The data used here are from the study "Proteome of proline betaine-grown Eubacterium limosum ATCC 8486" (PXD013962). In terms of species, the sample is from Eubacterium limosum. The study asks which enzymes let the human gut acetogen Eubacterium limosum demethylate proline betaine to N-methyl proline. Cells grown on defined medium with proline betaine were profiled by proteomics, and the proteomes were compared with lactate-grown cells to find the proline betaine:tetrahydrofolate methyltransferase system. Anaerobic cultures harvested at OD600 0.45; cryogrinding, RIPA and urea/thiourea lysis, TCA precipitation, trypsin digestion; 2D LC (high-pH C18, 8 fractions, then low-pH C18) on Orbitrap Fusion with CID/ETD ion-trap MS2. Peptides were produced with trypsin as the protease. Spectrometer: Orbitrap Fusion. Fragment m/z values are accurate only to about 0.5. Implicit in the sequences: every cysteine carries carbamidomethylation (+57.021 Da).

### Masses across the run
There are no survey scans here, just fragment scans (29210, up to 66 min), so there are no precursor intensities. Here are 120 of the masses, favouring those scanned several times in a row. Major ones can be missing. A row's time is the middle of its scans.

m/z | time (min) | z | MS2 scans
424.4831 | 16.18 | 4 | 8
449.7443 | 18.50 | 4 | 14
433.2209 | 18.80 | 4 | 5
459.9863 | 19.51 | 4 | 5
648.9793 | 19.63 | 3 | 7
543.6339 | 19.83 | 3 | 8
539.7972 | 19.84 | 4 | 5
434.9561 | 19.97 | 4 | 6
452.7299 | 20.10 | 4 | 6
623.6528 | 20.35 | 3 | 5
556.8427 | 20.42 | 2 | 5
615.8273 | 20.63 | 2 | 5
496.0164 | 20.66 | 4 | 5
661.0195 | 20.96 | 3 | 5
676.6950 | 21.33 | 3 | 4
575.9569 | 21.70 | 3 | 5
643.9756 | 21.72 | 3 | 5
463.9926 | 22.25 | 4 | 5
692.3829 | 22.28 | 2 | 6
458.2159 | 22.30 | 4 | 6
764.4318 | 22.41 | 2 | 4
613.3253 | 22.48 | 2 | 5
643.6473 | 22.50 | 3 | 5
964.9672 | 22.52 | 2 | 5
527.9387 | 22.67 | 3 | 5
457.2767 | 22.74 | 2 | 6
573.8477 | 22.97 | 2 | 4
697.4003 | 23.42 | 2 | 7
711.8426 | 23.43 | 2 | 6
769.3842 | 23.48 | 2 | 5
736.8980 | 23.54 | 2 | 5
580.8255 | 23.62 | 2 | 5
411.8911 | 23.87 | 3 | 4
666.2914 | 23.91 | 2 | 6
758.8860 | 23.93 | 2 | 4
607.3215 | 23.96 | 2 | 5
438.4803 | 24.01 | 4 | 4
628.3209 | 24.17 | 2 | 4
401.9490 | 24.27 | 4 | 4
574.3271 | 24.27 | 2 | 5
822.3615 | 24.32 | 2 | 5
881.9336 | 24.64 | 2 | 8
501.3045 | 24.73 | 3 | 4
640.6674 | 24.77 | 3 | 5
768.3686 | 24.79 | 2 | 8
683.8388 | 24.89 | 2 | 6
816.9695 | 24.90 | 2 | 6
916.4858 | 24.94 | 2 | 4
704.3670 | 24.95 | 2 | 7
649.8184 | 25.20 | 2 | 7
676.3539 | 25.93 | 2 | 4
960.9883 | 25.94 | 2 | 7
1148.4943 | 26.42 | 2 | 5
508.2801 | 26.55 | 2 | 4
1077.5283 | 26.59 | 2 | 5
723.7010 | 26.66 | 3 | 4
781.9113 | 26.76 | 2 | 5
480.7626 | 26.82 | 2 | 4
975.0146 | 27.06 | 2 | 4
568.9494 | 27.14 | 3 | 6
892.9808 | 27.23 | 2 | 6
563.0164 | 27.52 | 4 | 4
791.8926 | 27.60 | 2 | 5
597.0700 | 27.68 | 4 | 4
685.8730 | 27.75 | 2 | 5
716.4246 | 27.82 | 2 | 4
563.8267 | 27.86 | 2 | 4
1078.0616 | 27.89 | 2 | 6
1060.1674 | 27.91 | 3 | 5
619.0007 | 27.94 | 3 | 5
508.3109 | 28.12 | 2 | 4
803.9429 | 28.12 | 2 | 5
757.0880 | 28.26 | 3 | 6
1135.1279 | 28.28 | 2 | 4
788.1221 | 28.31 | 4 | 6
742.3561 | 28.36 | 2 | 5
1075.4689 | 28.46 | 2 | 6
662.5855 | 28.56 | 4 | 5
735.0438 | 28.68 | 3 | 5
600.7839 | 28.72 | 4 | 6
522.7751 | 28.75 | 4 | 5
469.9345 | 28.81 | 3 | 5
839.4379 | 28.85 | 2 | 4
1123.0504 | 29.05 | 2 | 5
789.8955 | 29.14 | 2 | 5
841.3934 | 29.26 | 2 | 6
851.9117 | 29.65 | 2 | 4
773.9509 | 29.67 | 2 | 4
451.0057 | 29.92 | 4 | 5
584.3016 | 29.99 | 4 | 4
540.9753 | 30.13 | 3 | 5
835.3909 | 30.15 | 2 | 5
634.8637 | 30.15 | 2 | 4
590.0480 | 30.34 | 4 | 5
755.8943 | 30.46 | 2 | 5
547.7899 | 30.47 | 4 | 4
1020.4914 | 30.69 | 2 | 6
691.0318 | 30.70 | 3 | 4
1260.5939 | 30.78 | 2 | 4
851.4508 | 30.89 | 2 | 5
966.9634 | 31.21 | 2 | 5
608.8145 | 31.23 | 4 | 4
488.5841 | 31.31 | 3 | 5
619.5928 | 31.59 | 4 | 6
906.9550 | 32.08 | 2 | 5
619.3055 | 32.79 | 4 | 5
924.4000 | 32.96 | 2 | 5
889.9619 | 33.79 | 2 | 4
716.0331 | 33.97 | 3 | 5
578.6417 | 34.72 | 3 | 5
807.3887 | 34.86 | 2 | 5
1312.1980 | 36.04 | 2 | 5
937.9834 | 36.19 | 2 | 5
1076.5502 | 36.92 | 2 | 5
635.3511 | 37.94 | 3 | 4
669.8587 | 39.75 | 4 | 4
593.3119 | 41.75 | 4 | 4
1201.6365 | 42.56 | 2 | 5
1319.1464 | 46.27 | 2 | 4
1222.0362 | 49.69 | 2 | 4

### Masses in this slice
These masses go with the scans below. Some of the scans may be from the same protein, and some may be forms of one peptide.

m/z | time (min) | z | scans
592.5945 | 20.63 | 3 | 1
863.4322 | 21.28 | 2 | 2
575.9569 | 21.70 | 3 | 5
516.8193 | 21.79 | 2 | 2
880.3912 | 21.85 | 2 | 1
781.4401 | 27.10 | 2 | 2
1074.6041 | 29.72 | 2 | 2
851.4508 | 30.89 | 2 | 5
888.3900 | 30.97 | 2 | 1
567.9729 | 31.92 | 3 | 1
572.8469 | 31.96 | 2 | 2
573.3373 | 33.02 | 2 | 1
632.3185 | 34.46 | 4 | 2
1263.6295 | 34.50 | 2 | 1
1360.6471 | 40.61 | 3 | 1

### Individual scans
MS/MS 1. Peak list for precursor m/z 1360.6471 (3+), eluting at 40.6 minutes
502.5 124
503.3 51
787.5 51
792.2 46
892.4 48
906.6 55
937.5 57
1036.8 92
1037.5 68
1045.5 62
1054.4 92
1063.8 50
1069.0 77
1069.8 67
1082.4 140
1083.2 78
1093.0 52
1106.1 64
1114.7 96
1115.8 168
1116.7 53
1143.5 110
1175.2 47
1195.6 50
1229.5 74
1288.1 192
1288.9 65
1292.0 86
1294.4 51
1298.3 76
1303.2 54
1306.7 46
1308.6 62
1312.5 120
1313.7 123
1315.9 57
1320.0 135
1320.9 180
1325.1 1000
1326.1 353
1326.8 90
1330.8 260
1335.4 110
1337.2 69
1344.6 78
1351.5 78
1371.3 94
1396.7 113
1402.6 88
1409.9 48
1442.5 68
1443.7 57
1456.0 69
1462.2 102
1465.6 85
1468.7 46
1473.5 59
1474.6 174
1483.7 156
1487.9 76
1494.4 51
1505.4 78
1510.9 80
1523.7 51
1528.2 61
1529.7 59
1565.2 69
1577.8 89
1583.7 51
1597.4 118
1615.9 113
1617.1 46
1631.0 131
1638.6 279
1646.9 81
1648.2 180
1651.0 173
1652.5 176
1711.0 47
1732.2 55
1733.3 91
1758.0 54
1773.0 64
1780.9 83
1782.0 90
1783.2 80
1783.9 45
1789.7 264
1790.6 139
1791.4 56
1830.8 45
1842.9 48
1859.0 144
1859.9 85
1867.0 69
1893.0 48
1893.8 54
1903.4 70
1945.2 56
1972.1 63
ID: N[+0.9840]GQLACIVDKETATIDYLTICDDGSPLPMVGDLPEKE selected as M+1
Probability: 85%
Fragment matches:
502.5,y4
787.5,y7
1036.8,y28+++ or y19++
1114.7,y10
1175.2,y21++
1313.7,b12-NH3
1325.1,y12
1326.1,y12 isotope
1330.8,b12
1597.4,b29++
1615.9,b15
1646.9,b30++
1652.5,y30-H2O++
1733.3,b32++
1789.7,b33++
1859.0,y17
1859.9,y17 isotope
1972.1,y18

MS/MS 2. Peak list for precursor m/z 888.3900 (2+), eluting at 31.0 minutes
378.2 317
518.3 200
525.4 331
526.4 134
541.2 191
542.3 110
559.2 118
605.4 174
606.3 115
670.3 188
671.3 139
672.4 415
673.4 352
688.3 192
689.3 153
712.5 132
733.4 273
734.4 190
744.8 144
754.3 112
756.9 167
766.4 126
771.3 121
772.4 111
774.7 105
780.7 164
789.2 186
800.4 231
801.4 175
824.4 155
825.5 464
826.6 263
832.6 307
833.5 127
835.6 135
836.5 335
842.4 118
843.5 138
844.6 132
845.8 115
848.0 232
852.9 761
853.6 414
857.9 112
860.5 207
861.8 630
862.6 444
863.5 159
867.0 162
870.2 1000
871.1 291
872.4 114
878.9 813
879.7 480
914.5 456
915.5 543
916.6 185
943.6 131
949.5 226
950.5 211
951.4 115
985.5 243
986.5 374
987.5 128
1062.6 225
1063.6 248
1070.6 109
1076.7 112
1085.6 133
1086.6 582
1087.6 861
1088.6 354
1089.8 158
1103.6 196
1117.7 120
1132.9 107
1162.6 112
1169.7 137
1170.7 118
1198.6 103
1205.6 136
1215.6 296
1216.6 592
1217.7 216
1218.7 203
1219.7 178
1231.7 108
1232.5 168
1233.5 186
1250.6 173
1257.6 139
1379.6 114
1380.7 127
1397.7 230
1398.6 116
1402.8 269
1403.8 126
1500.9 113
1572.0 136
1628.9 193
ID: M[+15.9949]EM[+15.9949]HIDIEEGNAAGAR
Probability: 90%
Fragment matches:
541.2,y6-H2O
559.2,y6
771.3,b6-H2O
789.2,b6
878.9,prec-H2O++
1198.6,y12-NH3
1215.6,y12
1628.9,y15

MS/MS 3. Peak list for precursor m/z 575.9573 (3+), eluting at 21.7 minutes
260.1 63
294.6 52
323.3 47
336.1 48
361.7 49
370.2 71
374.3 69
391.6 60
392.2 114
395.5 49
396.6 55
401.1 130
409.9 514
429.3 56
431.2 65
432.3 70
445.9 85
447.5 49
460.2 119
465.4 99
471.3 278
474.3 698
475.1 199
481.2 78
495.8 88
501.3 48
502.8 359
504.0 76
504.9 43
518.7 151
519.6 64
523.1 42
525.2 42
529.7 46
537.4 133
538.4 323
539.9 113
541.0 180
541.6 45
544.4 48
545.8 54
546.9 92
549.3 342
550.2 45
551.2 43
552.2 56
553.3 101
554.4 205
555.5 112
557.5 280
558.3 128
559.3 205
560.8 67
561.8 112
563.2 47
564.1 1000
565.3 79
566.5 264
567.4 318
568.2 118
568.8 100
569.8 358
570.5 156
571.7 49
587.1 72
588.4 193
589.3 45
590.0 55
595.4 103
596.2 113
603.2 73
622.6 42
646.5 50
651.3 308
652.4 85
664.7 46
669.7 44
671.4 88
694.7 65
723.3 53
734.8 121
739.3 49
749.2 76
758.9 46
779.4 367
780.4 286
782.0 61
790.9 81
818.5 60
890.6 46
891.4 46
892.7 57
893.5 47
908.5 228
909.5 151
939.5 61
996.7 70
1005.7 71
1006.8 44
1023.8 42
ID: HIHLSTEEGANYNLK
Probability: 99%
Fragment matches:
374.3,y3
409.9,b7++
465.4,b8-H2O++
474.3,b8++
501.3,b4
502.8,b9++
537.4,y4
538.4,b10++
569.8,y10++
588.4,b5
589.3,b5 isotope
595.4,b11++
651.3,y5
652.4,y5 isotope
671.4,b6-H2O
779.4,y7
818.5,b7
908.5,y8
909.5,y8 isotope

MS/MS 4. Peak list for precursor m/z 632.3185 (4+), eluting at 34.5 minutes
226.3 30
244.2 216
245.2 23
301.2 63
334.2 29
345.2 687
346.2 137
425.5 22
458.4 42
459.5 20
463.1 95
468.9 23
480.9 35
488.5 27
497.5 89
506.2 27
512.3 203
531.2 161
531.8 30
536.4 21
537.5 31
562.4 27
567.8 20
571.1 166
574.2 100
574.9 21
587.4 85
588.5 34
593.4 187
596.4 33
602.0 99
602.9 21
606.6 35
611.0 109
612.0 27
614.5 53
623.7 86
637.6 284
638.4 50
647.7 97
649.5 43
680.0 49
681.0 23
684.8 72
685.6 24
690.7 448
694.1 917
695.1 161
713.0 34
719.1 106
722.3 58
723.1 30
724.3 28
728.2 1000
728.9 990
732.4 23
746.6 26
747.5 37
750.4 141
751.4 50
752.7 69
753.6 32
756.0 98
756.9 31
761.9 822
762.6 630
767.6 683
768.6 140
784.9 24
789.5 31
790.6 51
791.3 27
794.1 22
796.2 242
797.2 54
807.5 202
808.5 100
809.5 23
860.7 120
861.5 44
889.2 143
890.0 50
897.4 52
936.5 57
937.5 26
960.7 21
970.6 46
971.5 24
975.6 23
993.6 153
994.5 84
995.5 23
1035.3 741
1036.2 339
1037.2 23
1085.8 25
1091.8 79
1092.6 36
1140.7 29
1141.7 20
ID: HIHLSQEDLEALFGEGYELTPK
Probability: 99%
Fragment matches:
244.2,y2
345.2,y3
458.4,y4
463.1,b12+++
497.5,y9++
512.3,b13+++
531.2,b14+++
571.1,y10++
574.2,b15+++
587.4,y5
602.0,b10++
637.6,b11++
647.7,b17+++
690.7,b18+++
694.1,b12++
728.2,b19+++
732.4,y6-H2O
750.4,y6
751.4,y6 isotope
761.9,b20+++
767.6,b13++
789.5,y7-H2O
796.2,b14++
807.5,y7
808.5,y7 isotope
860.7,b15++
889.2,b16++
936.5,y8
937.5,y8 isotope
993.6,y9
994.5,y9 isotope
1035.3,b18++
1140.7,y10
1141.7,y10 isotope

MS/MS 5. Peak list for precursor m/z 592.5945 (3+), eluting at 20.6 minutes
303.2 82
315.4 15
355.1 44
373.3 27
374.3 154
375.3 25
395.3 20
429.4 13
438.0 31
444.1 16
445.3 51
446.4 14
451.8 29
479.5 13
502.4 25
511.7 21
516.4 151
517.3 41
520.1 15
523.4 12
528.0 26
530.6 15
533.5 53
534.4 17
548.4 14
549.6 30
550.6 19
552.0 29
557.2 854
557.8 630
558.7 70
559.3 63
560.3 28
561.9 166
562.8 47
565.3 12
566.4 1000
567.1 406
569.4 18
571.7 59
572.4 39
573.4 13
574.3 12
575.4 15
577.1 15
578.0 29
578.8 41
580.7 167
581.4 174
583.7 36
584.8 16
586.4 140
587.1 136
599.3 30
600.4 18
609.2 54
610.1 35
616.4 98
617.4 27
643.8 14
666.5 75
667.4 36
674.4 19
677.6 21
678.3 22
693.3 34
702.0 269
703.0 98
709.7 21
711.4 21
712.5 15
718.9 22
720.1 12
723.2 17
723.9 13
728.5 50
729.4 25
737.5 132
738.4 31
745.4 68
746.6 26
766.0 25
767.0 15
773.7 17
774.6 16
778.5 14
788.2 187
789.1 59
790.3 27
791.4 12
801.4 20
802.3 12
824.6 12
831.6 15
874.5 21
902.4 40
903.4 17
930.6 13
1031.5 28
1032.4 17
ID: M[+15.9949]EM[+15.9949]HIDIEEGNAAGAR
Probability: 99%
Fragment matches:
303.2,y3
373.3,y8++
374.3,y4
375.3,y4 isotope
445.3,y5
446.4,y5 isotope
516.4,b8++
552.0,y11++
559.3,y6
560.3,y6 isotope
580.7,b9++
616.4,y7
617.4,y7 isotope
666.5,b11++
702.0,b12++
737.5,b13++
745.4,y8
746.6,y8 isotope
766.0,b14++
902.4,b7
903.4,b7 isotope
1031.5,b8
1032.4,b8 isotope

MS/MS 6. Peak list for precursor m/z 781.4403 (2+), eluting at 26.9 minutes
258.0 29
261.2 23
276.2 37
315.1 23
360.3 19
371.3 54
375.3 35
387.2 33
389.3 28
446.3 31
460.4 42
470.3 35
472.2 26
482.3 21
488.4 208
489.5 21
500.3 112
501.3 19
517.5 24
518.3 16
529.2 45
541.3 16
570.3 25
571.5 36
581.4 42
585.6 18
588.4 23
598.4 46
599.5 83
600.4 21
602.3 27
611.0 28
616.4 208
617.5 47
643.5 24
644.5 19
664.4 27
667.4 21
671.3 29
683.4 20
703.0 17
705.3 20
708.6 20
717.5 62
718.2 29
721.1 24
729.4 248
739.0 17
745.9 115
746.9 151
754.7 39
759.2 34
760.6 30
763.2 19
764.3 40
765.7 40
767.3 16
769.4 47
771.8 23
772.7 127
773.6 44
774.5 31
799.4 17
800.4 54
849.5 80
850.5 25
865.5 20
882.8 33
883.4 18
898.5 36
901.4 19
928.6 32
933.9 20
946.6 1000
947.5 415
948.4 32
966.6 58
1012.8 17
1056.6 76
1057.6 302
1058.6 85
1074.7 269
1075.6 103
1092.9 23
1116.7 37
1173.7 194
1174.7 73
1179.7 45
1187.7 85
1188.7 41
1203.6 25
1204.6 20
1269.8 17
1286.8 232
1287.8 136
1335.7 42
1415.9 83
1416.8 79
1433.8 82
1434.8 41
ID: KFLVQPGQFAAVEK
Probability: 99%
Fragment matches:
371.3,b3-H2O
375.3,y3
389.3,b3
446.3,y4
460.4,a4
470.3,b4-H2O
488.4,b4
489.5,b4 isotope
500.3,y5-NH3
501.3,y5-NH3 isotope
517.5,y5
588.4,a5
598.4,b5-H2O
599.5,b5-NH3
600.4,b5-NH3 isotope
616.4,b5
617.5,b5 isotope
664.4,y6
717.5,y13++
772.7,prec-H2O++
849.5,y8
850.5,y8 isotope
898.5,b8
928.6,y9-H2O
946.6,y9
947.5,y9 isotope
1056.6,y10-H2O
1057.6,y10-NH3
1058.6,y10-NH3 isotope
1074.7,y10
1075.6,y10 isotope
1116.7,b10
1173.7,y11
1174.7,y11 isotope
1187.7,b11
1188.7,b11 isotope
1286.8,b12 or y12
1415.9,b13
1433.8,y13
1434.8,y13 isotope

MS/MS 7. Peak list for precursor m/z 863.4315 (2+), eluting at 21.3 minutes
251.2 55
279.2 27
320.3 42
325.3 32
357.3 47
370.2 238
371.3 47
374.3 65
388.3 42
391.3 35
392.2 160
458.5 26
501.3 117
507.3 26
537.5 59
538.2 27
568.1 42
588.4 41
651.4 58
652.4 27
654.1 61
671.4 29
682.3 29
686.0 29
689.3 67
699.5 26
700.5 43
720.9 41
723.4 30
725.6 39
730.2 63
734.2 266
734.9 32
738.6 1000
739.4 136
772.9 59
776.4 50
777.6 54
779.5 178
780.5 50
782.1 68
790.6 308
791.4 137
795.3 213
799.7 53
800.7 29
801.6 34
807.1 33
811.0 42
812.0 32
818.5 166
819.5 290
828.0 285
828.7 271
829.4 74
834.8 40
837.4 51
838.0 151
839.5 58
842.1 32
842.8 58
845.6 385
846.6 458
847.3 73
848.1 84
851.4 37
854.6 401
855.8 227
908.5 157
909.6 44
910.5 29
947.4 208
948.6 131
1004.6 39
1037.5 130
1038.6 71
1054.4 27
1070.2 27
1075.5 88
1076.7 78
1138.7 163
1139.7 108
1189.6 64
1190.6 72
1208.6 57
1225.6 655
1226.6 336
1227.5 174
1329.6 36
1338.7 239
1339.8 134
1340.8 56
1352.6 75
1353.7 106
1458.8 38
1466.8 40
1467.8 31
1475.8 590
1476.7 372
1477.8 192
Same neutral mass as scan 3, at another charge and at about the same time. Shared peaks include that scan's b4, b5, b7, y3, y4, y5, y7 and y8.
ID: HIHLSTEEGANYNLK
Probability: 99%
Fragment matches:
251.2,b2
357.3,y3-NH3
370.2,b3-H2O
371.3,b3-H2O isotope
374.3,y3
388.3,b3
501.3,b4
537.5,y4
588.4,b5
651.4,y5
652.4,y5 isotope
671.4,b6-H2O
689.3,b6
734.2,b13++
738.6,y13++
779.5,y7
780.5,y7 isotope
790.6,b14++
795.3,y14++
818.5,b7
854.6,prec-H2O++
908.5,y8
909.6,y8 isotope
947.4,b8
948.6,b8 isotope
1004.6,b9
1037.5,y9
1038.6,y9 isotope
1075.5,b10
1138.7,y10
1139.7,y10 isotope
1189.6,b11
1208.6,y11-NH3
1225.6,y11
1226.6,y11 isotope
1338.7,y12
1339.8,y12 isotope
1352.6,b12
1466.8,b13
1467.8,b13 isotope
1475.8,y13
1476.7,y13 isotope

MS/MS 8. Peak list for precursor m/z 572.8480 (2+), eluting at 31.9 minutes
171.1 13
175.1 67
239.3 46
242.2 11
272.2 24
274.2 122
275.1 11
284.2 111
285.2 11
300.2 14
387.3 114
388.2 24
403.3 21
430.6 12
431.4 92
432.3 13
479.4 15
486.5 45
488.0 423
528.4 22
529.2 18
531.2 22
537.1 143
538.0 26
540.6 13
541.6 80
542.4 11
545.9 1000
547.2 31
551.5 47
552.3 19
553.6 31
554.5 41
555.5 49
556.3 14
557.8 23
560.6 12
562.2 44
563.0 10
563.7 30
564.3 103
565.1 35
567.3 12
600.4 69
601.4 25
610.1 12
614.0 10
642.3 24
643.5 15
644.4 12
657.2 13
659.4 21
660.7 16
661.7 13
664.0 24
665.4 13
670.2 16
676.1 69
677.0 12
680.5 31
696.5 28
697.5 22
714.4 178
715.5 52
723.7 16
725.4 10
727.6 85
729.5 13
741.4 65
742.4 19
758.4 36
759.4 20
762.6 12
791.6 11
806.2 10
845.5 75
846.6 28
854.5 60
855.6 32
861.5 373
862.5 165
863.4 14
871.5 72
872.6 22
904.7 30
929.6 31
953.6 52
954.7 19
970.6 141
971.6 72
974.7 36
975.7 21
ID: GLIFNNVLVR
Probability: 99%
Fragment matches:
175.1,y1
274.2,y2
284.2,b3
387.3,y3
388.2,y3 isotope
403.3,a4
431.4,b4 or y7++
486.5,y4
488.0,y8++
528.4,b5-NH3
600.4,y5
601.4,y5 isotope
642.3,b6-NH3
659.4,b6
714.4,y6
715.5,y6 isotope
741.4,b7-NH3
742.4,b7-NH3 isotope
758.4,b7
759.4,b7 isotope
854.5,b8-NH3
855.6,b8-NH3 isotope
861.5,y7
862.5,y7 isotope
871.5,b8
872.6,b8 isotope
953.6,b9-NH3
954.7,b9-NH3 isotope
970.6,b9
971.6,b9 isotope
974.7,y8
975.7,y8 isotope

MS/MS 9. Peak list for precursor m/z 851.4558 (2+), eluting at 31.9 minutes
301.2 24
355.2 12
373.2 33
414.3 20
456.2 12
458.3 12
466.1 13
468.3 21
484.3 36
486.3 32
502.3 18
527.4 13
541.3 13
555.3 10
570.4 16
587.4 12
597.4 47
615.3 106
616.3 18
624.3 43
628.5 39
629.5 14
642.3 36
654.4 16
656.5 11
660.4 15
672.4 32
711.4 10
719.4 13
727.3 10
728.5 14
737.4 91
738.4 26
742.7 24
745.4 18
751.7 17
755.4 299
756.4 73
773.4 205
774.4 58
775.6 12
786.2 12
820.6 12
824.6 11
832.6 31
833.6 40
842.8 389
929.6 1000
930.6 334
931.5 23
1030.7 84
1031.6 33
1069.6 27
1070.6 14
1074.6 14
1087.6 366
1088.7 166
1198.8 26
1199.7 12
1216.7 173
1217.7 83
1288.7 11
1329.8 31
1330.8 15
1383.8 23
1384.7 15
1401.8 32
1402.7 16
ID: LSGDLEGTPGFTIIGPK
Probability: 99%
Fragment matches:
301.2,y3
373.2,b4
468.3,b5-H2O
486.3,b5
527.4,y5
597.4,b6-H2O
615.3,b6
616.3,b6 isotope
628.5,y6
629.5,y6 isotope
672.4,b7
755.4,b8-H2O
756.4,b8-H2O isotope
773.4,b8
774.4,b8 isotope
832.6,y8
842.8,prec-H2O++
929.6,y9
930.6,y9 isotope
1030.7,y10
1031.6,y10 isotope
1069.6,y11-H2O
1087.6,y11
1088.7,y11 isotope
1198.8,y12-H2O
1216.7,y12
1217.7,y12 isotope
1329.8,y13
1330.8,y13 isotope
1383.8,b14-H2O
1384.7,b14-H2O isotope
1401.8,b14
1402.7,b14 isotope

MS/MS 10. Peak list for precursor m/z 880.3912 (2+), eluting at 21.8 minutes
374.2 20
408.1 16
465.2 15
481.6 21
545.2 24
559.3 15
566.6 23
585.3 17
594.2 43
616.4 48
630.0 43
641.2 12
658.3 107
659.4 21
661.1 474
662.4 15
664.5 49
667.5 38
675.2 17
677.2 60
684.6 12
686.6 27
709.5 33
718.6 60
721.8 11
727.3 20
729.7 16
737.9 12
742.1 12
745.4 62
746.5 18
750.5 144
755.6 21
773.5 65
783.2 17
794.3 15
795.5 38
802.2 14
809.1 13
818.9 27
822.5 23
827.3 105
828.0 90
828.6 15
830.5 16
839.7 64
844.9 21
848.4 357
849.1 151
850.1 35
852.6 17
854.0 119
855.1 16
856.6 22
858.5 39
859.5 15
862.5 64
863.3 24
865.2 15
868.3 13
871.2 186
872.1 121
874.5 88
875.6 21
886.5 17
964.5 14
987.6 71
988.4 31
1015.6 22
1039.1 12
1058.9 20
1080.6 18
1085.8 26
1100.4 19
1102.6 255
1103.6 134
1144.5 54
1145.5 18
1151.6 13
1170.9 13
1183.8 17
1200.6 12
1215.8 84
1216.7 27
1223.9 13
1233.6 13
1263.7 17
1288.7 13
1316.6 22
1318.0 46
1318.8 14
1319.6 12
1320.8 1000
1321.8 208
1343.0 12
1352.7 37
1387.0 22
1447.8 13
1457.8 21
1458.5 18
Against scan 5, this peptide measures about 15.99 Da lighter. The peaks in common include scan 5's y4 and y7. Shifted by that mass: that scan's b8 to 1015.6.
ID: MEM[+15.9949]HIDIEEGNAAGAR
Probability: 75%
Competing matches: M[+15.9949]EMHIDIEEGNAAGAR, probability 25%
Fragment matches under the best match:
374.2,y4
545.2,b4
616.4,y7
658.3,b5
659.4,b5 isotope
750.5,y14++
773.5,b6
856.6,y9-H2O
858.5,a7
871.2,prec-H2O++
874.5,y9
875.6,y9 isotope
987.6,y10
988.4,y10 isotope
1015.6,b8
1102.6,y11
1103.6,y11 isotope
1144.5,b9
1145.5,b9 isotope
1215.8,y12
1216.7,y12 isotope
1352.7,y13
1457.8,b13

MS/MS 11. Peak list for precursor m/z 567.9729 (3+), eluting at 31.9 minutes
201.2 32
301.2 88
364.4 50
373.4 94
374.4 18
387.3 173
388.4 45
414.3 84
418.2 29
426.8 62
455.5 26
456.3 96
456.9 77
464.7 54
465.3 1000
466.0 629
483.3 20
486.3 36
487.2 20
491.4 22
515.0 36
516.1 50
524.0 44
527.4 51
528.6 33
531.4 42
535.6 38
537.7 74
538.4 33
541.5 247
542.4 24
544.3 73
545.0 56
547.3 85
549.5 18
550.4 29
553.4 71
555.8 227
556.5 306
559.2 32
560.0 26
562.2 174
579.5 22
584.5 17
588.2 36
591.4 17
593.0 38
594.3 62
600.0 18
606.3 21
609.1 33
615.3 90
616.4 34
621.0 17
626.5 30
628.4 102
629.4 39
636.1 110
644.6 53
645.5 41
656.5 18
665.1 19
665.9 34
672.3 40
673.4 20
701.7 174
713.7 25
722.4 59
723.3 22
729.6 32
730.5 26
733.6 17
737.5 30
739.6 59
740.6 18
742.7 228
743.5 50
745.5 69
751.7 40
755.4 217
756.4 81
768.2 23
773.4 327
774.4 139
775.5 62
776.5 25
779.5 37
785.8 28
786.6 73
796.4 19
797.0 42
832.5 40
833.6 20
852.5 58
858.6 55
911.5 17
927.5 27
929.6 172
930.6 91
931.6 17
The same neutral mass as scan 9, at another charge and at about the same time. Shared peaks include that scan's b6, b7, b8, y3, y5, y6, y8 and y9.
ID: LSGDLEGTPGFTIIGPK
Probability: 99%
Fragment matches:
201.2,b2
301.2,y3
387.3,b8++
414.3,y4
465.3,y9++
486.3,b5
527.4,y5
544.3,y11++
562.2,prec-H2O+++
615.3,b6
616.4,b6 isotope
628.4,y6
629.4,y6 isotope
636.1,b13-H2O++
672.3,b7
673.4,b7 isotope
701.7,b14++
755.4,b8-H2O
756.4,b8-H2O isotope
773.4,b8
774.4,b8 isotope
832.5,y8
833.6,y8 isotope
927.5,b10
929.6,y9
930.6,y9 isotope

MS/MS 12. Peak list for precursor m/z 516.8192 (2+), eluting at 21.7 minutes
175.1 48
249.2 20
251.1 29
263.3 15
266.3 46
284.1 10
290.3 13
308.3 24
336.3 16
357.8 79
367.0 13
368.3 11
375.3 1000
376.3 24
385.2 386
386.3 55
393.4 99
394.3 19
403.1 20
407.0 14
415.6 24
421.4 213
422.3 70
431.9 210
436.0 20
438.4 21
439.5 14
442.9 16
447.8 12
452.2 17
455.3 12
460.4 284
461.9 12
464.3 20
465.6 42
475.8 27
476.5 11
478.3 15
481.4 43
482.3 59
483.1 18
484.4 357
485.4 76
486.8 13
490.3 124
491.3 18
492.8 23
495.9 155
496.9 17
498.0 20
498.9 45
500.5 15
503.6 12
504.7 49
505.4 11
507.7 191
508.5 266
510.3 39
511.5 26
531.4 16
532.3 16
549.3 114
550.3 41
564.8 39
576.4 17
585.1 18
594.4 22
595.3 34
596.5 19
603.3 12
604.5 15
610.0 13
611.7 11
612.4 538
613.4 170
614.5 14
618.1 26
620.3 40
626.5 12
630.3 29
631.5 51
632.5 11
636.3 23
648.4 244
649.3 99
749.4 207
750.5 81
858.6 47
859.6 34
ID: LGIHQVPIR
Probability: 99%
Fragment matches:
175.1,y1
266.3,b3-H2O
375.3,y6++
385.2,y3
386.3,y3 isotope
421.4,b4
422.3,b4 isotope
431.9,y7++
460.4,y8++
484.4,y4
485.4,y4 isotope
507.7,prec-H2O++
549.3,b5
550.3,b5 isotope
594.4,y5-H2O
595.3,y5-NH3
612.4,y5
613.4,y5 isotope
630.3,b6-H2O
631.5,b6-NH3
632.5,b6-NH3 isotope
648.4,b6
649.3,b6 isotope
749.4,y6
750.5,y6 isotope
858.6,b8

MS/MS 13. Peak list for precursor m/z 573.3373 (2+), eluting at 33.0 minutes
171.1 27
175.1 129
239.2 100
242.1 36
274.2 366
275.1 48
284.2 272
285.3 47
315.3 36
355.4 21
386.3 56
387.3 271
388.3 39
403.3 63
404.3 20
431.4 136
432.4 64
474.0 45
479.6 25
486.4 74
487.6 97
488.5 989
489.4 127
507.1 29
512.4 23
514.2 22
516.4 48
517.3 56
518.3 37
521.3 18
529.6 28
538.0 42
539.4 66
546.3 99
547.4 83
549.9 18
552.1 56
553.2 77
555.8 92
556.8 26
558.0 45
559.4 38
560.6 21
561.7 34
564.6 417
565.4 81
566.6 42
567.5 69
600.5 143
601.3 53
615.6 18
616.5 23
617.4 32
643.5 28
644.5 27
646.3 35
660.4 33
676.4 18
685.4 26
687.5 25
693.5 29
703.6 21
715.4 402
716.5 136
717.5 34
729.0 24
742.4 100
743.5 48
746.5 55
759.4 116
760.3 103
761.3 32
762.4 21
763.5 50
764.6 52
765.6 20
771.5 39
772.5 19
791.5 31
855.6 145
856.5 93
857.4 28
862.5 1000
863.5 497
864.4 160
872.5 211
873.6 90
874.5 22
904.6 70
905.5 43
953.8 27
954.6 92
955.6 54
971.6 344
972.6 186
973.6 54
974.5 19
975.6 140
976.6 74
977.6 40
Against scan 8, the neutral mass is about 0.98 Da heavier. Shared peaks include that scan's b3, y1, y2, y3, y4, y5 and y8++.
ID: GLIFN[+0.9840]NVLVR
Probability: 95%
Fragment matches:
171.1,b2
175.1,y1
274.2,y2
284.2,b3
387.3,y3
388.3,y3 isotope
403.3,a4
431.4,b4
486.4,y4
488.5,y8++
546.3,b5
564.6,prec-H2O++
600.5,y5
601.3,y5 isotope
660.4,b6
715.4,y6
716.5,y6 isotope
742.4,b7-NH3
743.5,b7-NH3 isotope
759.4,b7
855.6,b8-NH3
856.5,b8-NH3 isotope
862.5,y7
863.5,y7 isotope
872.5,b8
873.6,b8 isotope
954.6,b9-NH3
955.6,b9-NH3 isotope
971.6,b9
972.6,b9 isotope
975.6,y8
976.6,y8 isotope

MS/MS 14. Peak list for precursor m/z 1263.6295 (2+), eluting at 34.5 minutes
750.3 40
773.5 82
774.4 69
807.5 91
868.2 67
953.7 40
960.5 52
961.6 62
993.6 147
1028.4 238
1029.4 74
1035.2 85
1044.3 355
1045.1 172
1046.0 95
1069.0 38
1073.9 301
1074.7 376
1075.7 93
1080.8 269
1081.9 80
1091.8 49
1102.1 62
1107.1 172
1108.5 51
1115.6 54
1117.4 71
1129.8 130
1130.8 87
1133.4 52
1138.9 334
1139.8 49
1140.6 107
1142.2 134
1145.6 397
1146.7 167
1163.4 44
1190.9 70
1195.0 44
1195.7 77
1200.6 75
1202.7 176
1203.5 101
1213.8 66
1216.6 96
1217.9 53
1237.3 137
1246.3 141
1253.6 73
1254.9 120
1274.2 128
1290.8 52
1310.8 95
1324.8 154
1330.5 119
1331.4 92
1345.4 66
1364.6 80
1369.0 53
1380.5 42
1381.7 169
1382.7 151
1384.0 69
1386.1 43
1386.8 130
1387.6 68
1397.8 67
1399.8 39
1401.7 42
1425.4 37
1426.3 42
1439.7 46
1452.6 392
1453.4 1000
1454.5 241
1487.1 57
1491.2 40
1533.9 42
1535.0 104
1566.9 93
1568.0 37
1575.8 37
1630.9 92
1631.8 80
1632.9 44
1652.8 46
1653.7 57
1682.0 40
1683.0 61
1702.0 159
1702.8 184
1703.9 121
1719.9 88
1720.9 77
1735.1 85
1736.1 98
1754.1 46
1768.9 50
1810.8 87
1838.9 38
The same neutral mass as scan 4, in a different charge state and at about the same time. The peaks in common include that scan's b18++, y7, y9 and y10.
ID: HIHLSQEDLEALFGEGYELTPK
Probability: 99%
Fragment matches:
807.5,y7
960.5,b8
993.6,y9
1035.2,b18++
1129.8,y20-H2O++
1138.9,y20++
1140.6,y10
1142.2,b20++
1202.7,b10
1203.5,b10 isotope
1254.9,prec-H2O++
1324.8,y12
1386.8,b12
1533.9,b13
1566.9,y14
1568.0,y14 isotope
1682.0,y15
1702.0,b15-H2O
1719.9,b15
1720.9,b15 isotope
1810.8,y16

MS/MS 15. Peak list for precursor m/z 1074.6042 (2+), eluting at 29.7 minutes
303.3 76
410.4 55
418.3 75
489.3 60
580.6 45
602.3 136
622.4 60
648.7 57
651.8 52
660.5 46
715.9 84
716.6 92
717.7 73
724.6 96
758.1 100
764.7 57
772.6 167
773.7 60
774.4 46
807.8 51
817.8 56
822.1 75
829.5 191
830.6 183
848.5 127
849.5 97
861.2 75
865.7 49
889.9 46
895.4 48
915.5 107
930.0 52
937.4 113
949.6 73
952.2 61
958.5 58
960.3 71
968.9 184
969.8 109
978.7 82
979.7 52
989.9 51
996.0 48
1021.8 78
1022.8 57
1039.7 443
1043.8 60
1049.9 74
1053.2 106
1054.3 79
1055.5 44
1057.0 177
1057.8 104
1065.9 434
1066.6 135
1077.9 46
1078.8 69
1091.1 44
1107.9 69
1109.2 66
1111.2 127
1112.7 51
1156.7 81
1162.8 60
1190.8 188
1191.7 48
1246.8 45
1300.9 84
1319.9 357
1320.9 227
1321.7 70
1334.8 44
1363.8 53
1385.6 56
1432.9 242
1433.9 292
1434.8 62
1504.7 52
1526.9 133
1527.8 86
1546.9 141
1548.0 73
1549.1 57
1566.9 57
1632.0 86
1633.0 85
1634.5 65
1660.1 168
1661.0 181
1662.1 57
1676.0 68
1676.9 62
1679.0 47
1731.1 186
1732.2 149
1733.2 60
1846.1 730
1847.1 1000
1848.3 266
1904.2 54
ID: VLGPVRPETQLELNIADGVK
Probability: 99%
Fragment matches:
303.3,y3
418.3,y4
489.3,y5
602.3,y6
622.4,b6
716.6,y7
829.5,y8
848.5,b8
949.6,b9
958.5,y9
968.9,y18++
1065.9,prec-H2O++
1162.8,a11
1190.8,b11
1191.7,b11 isotope
1300.9,y12
1319.9,b12
1320.9,b12 isotope
1432.9,b13
1526.9,y14
1527.8,y14 isotope
1546.9,b14
1548.0,b14 isotope
1632.0,a15
1660.1,b15
1661.0,b15 isotope
1731.1,b16
1732.2,b16 isotope
1846.1,b17
1847.1,b17 isotope

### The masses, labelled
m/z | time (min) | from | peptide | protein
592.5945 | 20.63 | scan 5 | M[+15.9949]EM[+15.9949]HIDIEEGNAAGAR | Phosphate propanoyltransferase (A0A0U2MGY7)
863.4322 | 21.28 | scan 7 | HIHLSTEEGANYNLK | Phosphate propanoyltransferase (A0A0U2MGY7)
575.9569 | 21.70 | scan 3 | HIHLSTEEGANYNLK | Phosphate propanoyltransferase (A0A0U2MGY7)
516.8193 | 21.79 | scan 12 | LGIHQVPIR | Phosphate propanoyltransferase (A0A0U2MGY7)
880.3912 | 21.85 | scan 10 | MEM[+15.9949]HIDIEEGNAAGAR (site uncertain) | Phosphate propanoyltransferase (A0A0U2MGY7)
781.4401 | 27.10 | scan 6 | KFLVQPGQFAAVEK | Phosphate propanoyltransferase (A0A0U2MGY7)
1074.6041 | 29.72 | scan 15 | VLGPVRPETQLELNIADGVK | Phosphate propanoyltransferase (A0A0U2MGY7)
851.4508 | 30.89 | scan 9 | LSGDLEGTPGFTIIGPK | Phosphate propanoyltransferase (A0A0U2MGY7)
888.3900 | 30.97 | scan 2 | M[+15.9949]EM[+15.9949]HIDIEEGNAAGAR | Phosphate propanoyltransferase (A0A0U2MGY7)
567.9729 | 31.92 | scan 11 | LSGDLEGTPGFTIIGPK | Phosphate propanoyltransferase (A0A0U2MGY7)
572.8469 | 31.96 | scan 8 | GLIFNNVLVR | Phosphate propanoyltransferase (A0A0U2MGY7)
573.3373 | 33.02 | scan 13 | GLIFN[+0.9840]NVLVR | Phosphate propanoyltransferase (A0A0U2MGY7)
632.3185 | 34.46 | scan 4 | HIHLSQEDLEALFGEGYELTPK | Phosphate propanoyltransferase (A0A0U2MGY7)
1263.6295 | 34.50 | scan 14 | HIHLSQEDLEALFGEGYELTPK | Phosphate propanoyltransferase (A0A0U2MGY7)
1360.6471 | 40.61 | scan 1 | N[+0.9840]GQLACIVDKETATIDYLTICDDGSPLPMVGDLPEKE selected as M+1 | Phosphate propanoyltransferase (A0A0U2MGY7)

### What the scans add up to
- Scans 1, 2, 3, 4, 5, 6, 7, 8, 9, 10, 11, 12, 13, 14 and 15: 9 peptides of Phosphate propanoyltransferase (B2M23_09570, A0A0U2MGY7). These scans cover residues 13-48, 63-108, 123-137, 151-160 and 167-219 of its 219 residues.